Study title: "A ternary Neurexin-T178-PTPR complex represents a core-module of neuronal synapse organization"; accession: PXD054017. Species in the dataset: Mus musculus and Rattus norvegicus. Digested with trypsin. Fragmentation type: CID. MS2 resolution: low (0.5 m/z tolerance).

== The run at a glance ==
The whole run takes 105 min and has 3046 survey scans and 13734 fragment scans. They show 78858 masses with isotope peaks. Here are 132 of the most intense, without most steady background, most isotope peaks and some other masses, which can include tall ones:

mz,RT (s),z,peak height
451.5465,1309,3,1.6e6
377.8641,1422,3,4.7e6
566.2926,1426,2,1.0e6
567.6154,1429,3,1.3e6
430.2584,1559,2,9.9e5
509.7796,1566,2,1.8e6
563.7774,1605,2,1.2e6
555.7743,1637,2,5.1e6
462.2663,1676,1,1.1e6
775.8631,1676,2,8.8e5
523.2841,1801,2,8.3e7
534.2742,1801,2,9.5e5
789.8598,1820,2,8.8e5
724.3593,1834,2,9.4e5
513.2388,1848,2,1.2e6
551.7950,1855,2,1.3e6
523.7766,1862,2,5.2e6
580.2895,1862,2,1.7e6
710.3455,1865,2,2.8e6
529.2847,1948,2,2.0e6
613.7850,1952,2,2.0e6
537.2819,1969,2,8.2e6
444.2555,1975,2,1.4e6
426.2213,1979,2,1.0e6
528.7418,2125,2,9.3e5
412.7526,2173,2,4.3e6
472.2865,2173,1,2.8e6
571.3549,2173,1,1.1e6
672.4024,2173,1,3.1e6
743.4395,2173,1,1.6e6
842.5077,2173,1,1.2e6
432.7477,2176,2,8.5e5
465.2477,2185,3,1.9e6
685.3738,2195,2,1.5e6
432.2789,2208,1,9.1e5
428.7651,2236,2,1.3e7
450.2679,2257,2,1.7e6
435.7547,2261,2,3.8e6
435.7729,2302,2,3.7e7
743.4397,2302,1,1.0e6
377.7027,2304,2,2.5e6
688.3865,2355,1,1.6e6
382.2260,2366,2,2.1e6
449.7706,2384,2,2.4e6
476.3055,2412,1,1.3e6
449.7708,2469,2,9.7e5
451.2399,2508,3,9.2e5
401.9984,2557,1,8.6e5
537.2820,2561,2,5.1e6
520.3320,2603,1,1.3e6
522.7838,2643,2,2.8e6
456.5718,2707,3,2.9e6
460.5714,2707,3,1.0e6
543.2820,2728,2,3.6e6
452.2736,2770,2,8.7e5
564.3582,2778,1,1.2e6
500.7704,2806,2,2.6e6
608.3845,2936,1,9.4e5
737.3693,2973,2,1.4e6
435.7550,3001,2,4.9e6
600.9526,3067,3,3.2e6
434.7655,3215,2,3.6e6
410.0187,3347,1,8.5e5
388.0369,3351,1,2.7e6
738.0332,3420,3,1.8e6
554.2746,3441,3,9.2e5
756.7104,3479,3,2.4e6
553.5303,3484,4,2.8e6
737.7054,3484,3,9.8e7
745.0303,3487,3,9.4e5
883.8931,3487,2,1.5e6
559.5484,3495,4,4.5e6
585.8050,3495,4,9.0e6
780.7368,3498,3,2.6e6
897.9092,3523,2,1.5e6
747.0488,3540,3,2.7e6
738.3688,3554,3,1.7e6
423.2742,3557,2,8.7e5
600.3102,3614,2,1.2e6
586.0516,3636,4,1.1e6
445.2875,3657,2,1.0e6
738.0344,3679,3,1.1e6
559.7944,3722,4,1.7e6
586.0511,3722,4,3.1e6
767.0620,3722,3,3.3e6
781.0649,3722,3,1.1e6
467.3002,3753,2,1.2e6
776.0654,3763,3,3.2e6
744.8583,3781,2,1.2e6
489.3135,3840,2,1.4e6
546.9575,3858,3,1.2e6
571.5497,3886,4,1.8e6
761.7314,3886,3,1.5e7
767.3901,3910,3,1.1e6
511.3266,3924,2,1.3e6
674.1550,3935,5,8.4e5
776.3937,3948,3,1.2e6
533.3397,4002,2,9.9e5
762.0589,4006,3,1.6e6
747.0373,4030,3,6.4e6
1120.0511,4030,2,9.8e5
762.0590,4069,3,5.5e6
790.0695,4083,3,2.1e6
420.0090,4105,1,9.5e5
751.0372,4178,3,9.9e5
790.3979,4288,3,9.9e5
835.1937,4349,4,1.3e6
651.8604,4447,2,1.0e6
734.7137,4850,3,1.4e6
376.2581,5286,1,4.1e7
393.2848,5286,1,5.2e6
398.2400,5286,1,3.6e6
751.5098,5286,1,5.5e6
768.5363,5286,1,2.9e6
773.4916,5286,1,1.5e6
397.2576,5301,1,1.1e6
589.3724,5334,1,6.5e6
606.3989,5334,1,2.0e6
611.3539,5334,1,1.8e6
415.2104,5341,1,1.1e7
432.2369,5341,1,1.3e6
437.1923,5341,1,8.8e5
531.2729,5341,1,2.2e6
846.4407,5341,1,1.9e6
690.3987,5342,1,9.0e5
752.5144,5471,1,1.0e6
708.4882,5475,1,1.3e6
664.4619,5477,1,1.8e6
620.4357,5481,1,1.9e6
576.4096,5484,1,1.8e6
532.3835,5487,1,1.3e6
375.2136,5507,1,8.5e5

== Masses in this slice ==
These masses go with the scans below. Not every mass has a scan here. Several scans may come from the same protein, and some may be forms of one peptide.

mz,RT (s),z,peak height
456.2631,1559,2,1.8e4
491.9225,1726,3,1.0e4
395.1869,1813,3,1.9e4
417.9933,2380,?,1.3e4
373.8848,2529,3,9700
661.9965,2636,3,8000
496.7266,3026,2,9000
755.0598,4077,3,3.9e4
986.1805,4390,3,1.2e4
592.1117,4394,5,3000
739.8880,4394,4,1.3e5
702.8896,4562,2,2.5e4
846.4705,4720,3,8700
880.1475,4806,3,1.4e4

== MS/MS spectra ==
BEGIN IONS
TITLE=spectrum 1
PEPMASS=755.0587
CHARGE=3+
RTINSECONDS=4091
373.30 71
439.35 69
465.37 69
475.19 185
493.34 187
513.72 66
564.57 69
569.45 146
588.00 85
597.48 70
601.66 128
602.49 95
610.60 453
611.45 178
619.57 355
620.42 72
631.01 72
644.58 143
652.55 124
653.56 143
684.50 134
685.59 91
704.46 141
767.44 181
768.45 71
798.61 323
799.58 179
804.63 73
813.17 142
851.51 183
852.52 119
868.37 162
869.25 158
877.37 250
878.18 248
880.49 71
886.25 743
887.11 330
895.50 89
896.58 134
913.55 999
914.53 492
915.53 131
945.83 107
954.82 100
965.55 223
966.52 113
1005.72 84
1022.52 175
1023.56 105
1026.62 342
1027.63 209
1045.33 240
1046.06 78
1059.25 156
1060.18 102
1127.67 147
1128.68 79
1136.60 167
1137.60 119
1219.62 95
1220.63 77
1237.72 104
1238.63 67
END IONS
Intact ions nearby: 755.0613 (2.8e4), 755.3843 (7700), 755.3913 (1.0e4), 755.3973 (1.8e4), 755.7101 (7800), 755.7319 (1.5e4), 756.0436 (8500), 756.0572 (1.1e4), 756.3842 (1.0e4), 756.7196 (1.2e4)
Peak assignments:
913.55: b9
886.25: y15²⁺
914.53: b9 iso1
610.60: y10-H2O²⁺
619.57: y10²⁺
1026.62: b10
798.61: b8
1045.33: b19²⁺
1027.63: b10 iso1
493.34: b5
799.58: b8 iso1
1127.67: b11
895.50: b9-H2O
1005.72: y8-H2O
1128.68: b11 iso1
465.37: a5
Candidate sequences:
1. GGGFC(+71.04)AYADITLAIKFLFER, probability 50%
From: Histone deacetylase 11 (Hdac11, Q91WA3), if the peptide is right

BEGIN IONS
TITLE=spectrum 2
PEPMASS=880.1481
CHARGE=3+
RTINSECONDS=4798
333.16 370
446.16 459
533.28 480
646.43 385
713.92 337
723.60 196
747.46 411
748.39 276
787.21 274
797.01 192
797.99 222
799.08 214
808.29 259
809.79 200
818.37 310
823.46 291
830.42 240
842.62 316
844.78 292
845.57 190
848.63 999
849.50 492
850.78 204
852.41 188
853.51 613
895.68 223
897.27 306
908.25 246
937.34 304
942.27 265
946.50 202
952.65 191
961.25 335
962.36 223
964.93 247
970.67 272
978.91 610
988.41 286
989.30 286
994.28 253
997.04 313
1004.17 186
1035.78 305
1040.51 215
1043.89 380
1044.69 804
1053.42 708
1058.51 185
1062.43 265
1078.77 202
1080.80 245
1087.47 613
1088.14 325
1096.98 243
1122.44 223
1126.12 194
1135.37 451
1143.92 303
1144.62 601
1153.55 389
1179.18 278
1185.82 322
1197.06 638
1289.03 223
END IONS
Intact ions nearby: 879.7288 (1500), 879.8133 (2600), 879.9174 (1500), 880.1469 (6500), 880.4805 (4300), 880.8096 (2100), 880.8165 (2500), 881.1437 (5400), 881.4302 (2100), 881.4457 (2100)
Peak assignments:
848.63: y8
1053.42: b20²⁺
1197.06: b23²⁺
849.50: y8 iso1
533.28: y5
446.16: y4
747.46: y7
1153.55: b22²⁺
646.43: y6
333.16: y3
823.46: b8-NH3
1096.98: b21²⁺
830.42: b16²⁺ or y8-H2O
895.68: b17²⁺
946.50: b18²⁺
Candidate sequences:
1. ESVPARTVFGVTTVLTMTTLSISAR selected as M+1, probability 90%
From: Gamma-aminobutyric acid receptor subunit alpha-1 (Gabra1, P62812) (or a close relative)

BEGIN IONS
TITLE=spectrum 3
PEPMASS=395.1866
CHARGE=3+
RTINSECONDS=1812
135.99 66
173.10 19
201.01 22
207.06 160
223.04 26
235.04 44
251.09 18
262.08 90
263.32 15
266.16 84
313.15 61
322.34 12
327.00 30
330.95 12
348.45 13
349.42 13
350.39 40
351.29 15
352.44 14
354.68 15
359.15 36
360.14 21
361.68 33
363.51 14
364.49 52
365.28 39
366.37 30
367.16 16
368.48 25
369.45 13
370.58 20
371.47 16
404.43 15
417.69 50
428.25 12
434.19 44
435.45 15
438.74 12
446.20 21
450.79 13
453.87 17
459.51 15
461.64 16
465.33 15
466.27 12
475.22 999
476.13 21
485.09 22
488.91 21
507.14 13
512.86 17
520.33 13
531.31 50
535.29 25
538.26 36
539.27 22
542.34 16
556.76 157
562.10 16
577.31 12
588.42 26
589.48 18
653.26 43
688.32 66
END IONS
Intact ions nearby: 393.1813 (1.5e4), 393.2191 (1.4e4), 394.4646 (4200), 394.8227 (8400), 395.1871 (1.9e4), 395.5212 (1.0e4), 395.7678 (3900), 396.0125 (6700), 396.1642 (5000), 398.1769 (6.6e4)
Peak assignments:
475.22: y8²⁺
207.06: a2
556.76: y9²⁺
262.08: y2
266.16: y5²⁺
135.99: Imm-Y
531.31: y5
417.69: y7²⁺
235.04: b2
434.19: y4
653.26: b5
359.15: y3-H2O
Candidate sequences:
1. AYDRFPGDSR, probability 99%
From: Neuroligin-2 (Nlgn2, Q69ZK9)

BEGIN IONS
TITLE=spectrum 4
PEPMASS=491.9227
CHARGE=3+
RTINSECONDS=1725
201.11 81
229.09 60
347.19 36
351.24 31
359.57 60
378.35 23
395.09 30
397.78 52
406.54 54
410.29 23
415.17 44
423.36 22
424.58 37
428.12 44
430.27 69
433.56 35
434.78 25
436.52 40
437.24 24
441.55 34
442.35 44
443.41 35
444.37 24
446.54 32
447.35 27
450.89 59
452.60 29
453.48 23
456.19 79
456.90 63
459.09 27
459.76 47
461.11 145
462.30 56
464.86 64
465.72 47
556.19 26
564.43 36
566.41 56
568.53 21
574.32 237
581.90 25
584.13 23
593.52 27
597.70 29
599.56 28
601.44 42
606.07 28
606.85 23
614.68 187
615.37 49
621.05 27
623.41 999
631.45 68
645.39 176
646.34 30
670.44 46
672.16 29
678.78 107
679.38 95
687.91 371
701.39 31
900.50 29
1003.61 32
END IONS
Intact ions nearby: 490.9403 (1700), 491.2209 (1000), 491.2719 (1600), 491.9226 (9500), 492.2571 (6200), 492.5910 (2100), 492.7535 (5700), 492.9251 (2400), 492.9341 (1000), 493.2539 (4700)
Peak assignments:
623.41: y11²⁺
687.91: y12²⁺
574.32: y5
614.68: y11-H2O²⁺ or y11-NH3²⁺
645.39: y6
461.11: y4
678.78: y12-H2O²⁺
201.11: a2
229.09: b2
566.41: y10²⁺
462.30: y4 iso1
347.19: y3
1003.61: y9
701.39: b6
646.34: y6 iso1
900.50: b8
Candidate sequences:
1. VENKDDQALNLSK, probability 99%
From: Trafficking regulator of GLUT4 1 (Trarg1, Q8C838)

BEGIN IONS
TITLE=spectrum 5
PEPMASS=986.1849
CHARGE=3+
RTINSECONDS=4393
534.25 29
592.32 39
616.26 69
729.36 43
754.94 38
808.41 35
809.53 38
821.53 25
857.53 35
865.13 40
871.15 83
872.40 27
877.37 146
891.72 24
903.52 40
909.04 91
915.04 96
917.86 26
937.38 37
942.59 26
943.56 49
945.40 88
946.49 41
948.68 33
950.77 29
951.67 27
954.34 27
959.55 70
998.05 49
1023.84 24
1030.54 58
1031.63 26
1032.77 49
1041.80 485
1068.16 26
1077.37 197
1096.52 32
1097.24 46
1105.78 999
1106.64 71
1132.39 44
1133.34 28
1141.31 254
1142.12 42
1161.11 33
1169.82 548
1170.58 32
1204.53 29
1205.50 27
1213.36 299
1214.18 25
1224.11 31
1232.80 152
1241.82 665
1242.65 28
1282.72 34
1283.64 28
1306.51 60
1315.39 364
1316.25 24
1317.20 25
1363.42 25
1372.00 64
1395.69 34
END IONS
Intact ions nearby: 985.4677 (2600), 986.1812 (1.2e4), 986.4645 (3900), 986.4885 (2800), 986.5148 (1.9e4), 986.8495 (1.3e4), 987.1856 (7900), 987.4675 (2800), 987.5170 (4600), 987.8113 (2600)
Peak assignments:
1105.78: y20²⁺
1241.82: y24²⁺
1169.82: y22²⁺
1041.80: y18²⁺
1315.39: y25²⁺
1213.36: y23²⁺
1141.31: y21²⁺
1077.37: y19²⁺
1232.80: y24-H2O²⁺
877.37: y25³⁺
915.04: y26³⁺
909.04: y16-H2O²⁺ or y26-H2O³⁺
945.40: y8
871.15: y25-H2O³⁺
729.36: b8-H2O
946.49: y8 iso1
592.32: y5
808.41: y7
857.53: b10-H2O
1395.69: y12
1282.72: y11
1283.64: y11 iso1
Candidate sequences:
1. ITIFGSGAGASC(+57.02)VNLLILSHHSEGLFQK, probability 99%
From: Neuroligin-2 (Nlgn2, Q69ZK9)

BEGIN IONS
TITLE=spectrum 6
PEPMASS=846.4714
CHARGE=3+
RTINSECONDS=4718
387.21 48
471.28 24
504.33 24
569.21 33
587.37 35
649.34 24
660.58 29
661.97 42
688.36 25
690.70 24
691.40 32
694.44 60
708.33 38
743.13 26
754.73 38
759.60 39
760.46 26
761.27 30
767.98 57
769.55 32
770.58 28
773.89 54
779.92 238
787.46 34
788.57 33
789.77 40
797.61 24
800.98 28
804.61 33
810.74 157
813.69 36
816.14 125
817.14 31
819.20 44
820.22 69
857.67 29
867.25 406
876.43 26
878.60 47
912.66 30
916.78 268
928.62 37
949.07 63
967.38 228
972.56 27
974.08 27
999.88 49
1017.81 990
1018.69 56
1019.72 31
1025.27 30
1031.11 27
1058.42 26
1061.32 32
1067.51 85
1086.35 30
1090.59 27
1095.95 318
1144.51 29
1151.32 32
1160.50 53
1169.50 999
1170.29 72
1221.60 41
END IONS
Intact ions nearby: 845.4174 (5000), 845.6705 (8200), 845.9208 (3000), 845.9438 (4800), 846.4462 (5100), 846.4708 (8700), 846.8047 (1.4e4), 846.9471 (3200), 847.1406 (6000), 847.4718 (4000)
Peak assignments:
1169.50: y22²⁺
1017.81: y19²⁺
867.25: y16²⁺
1095.95: y21²⁺
916.78: y17²⁺
779.92: y22³⁺
967.38: y18²⁺
810.74: y15²⁺
1067.51: y20²⁺
694.44: y13²⁺
387.21: b4-H2O
787.46: b8-H2O
688.36: b7-H2O
504.33: b5
Candidate sequences:
1. TVFGVTTVLTMTTLSISARNSLPK, probability 90%
From: Gamma-aminobutyric acid receptor subunit alpha-1 (Gabra1, P62812) (or a close relative)

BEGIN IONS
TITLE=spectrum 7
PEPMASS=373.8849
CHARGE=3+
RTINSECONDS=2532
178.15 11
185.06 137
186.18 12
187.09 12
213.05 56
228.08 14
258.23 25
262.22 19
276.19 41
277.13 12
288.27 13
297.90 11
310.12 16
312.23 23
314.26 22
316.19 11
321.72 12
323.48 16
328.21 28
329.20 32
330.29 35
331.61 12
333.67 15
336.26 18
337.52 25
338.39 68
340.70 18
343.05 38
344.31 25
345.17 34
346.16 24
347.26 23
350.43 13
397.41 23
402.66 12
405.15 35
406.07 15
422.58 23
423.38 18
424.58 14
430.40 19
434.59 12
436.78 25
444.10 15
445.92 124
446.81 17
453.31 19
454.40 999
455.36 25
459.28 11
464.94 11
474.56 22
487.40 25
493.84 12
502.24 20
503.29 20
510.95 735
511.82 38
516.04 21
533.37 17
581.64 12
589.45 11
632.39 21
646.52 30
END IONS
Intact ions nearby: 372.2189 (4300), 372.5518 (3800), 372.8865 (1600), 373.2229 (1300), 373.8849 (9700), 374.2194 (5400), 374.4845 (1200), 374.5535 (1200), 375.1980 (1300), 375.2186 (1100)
Peak assignments:
454.40: y7²⁺
510.95: y8²⁺
185.06: a2
213.05: b2
276.19: y2
405.15: y3
646.52: y5
487.40: b8²⁺
397.41: y6²⁺
Candidate sequences:
1. VINFLKEEK, probability 99%
From: Histone deacetylase 11 (Hdac11, Q91WA3)

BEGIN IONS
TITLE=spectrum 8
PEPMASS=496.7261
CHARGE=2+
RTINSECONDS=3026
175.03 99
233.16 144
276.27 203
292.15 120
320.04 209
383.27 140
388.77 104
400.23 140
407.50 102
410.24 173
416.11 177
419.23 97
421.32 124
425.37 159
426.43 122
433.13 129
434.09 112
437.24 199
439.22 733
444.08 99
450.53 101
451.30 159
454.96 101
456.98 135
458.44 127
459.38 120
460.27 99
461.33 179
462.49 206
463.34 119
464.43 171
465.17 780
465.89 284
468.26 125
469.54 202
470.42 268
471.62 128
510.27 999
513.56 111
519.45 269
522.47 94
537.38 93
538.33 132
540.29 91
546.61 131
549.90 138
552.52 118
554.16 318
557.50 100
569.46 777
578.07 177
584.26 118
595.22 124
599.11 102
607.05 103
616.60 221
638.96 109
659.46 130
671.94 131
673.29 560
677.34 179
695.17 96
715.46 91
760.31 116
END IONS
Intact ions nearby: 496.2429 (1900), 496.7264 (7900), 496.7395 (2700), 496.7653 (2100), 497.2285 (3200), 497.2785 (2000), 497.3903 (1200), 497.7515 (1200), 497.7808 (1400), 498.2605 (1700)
Peak assignments:
510.27: y4
465.17: b4-H2O
439.22: y3
673.29: y5
554.16: b5
320.04: b3
276.27: y2
233.16: b2
292.15: a3
760.31: y6
175.03: y1
Candidate sequences:
1. (+27.99)-FGSYAYTR, probability 85%
From: Gamma-aminobutyric acid receptor subunit alpha-1 (Gabra1, P62812)

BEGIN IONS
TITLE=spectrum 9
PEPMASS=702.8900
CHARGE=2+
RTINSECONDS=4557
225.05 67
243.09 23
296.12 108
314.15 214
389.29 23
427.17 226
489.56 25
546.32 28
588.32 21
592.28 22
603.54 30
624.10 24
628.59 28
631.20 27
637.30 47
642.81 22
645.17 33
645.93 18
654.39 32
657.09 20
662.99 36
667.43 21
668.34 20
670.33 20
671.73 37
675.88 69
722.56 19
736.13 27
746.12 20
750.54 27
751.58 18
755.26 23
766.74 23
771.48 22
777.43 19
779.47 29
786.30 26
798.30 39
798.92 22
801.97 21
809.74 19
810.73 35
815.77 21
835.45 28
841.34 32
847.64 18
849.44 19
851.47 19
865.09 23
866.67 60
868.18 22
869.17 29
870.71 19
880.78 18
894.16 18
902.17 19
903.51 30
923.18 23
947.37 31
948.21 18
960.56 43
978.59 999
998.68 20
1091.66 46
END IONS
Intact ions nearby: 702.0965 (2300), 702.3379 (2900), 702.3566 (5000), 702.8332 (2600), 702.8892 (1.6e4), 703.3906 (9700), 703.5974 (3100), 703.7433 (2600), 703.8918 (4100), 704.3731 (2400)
Peak assignments:
978.59: y8
427.17: b4
314.15: b3
296.12: b3-H2O
1091.66: y9
960.56: y8-H2O
603.54: y5
903.51: b8
546.32: y9²⁺
243.09: b2
389.29: y3
Candidate sequences:
1. (+27.99)-LTALPDYTLTLR, probability 70%
2. LT(+27.99)ALPDYTLTLR, probability 20%
Localization is not certain.
From: Neuroligin-3 (Nlgn3, Q8BYM5)

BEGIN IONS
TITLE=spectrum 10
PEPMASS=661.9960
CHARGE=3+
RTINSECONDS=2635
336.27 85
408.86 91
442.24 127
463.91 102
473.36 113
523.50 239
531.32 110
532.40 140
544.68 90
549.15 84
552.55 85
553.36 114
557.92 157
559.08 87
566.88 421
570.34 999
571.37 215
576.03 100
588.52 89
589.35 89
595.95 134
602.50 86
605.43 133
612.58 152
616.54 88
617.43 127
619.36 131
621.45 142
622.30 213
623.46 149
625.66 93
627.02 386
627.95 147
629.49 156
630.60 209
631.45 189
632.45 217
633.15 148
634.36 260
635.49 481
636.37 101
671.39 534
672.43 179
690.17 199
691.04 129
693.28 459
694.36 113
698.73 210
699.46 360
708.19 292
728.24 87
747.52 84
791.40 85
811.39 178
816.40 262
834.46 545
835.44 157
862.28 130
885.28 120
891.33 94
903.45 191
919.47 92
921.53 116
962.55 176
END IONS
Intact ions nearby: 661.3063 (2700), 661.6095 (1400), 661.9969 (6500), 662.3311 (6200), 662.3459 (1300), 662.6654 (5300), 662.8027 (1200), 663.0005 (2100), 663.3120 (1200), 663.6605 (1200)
Peak assignments:
570.34: y5
834.46: y7
671.39: y6
693.28: b6
566.88: b11-H2O²⁺
816.40: y7-H2O
571.37: y5 iso1
622.30: b5
903.45: y8-H2O
672.43: y6 iso1
962.55: b9
835.44: y7 iso1
532.40: b10²⁺
442.24: b4-NH3
921.53: y8
553.36: y5-NH3
694.36: b6 iso1
473.36: y4
576.03: b11²⁺
Candidate sequences:
1. KN(+0.98)NTYAPTATSYTPNLAR, probability 55%
2. KNN(+0.98)TYAPTATSYTPNLAR, probability 40%
Localization is not certain.
From: Gamma-aminobutyric acid receptor subunit alpha-1 (Gabra1, P62812)

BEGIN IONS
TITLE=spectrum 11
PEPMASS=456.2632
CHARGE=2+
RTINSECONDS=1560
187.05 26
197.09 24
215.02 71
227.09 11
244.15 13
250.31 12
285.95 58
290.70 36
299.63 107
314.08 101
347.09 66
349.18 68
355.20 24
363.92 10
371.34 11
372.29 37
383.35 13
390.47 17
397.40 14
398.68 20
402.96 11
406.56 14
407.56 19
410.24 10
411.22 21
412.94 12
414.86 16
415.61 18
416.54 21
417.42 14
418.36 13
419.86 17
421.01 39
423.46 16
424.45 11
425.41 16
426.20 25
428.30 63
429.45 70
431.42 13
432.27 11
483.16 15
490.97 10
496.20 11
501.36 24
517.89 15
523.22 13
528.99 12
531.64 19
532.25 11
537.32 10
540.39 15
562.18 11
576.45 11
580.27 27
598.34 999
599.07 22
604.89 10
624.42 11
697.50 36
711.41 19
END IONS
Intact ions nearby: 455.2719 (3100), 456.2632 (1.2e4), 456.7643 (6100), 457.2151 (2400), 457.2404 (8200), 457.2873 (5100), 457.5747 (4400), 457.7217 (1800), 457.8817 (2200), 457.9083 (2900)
Peak assignments:
598.34: y5
299.63: y5²⁺
314.08: b3
215.02: b2
349.18: y6²⁺
372.29: y3
697.50: y6
580.27: y5-H2O
187.05: a2
197.09: b2-H2O
501.36: y4
355.20: y3-NH3
411.22: b4
Candidate sequences:
1. (+27.99)-SVVPEKPK, probability 65%
2. S(+27.99)VVPEKPK, probability 20%
Localization is not certain.
From: Gamma-aminobutyric acid receptor subunit alpha-1 (Gabra1, P62812)

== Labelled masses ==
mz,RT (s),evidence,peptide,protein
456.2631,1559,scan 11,(+27.99)-SVVPEKPK (site uncertain),Gabra1
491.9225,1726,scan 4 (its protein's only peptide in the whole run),VENKDDQALNLSK,Trarg1 (rests on one peptide)
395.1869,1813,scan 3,AYDRFPGDSR,Nlgn2
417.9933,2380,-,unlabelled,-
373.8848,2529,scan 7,VINFLKEEK,Hdac11
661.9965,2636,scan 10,KN(+0.98)NTYAPTATSYTPNLAR (site uncertain),Gabra1
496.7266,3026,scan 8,(+27.99)-FGSYAYTR,Gabra1
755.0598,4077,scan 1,GGGFC(+71.04)AYADITLAIKFLFER (only a guess),"Hdac11, if the peptide is right"
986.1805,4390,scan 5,ITIFGSGAGASC(+57.02)VNLLILSHHSEGLFQK,Nlgn2
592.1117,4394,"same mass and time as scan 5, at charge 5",ITIFGSGAGASC(+57.02)VNLLILSHHSEGLFQK,Nlgn2
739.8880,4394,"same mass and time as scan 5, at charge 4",ITIFGSGAGASC(+57.02)VNLLILSHHSEGLFQK,Nlgn2
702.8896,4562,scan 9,(+27.99)-LTALPDYTLTLR (site uncertain),Nlgn3
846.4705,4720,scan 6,TVFGVTTVLTMTTLSISARNSLPK,Gabra1 (or a close relative)
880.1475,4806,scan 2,ESVPARTVFGVTTVLTMTTLSISAR selected as M+1,Gabra1 (or a close relative)

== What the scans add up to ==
- Scans 2, 6, 8, 10 and 11: 5 peptides of Gamma-aminobutyric acid receptor subunit alpha-1 (Gabra1, P62812). These scans cover residues 183-190, 276-305, 347-354 and 363-380 of its 455 residues. 2 of the peptides could also come from a close relative.
- Scans 3 and 5: 2 peptides of Neuroligin-2 (Nlgn2, Q69ZK9). These scans cover residues 259-286 and 662-671 of its 836 residues.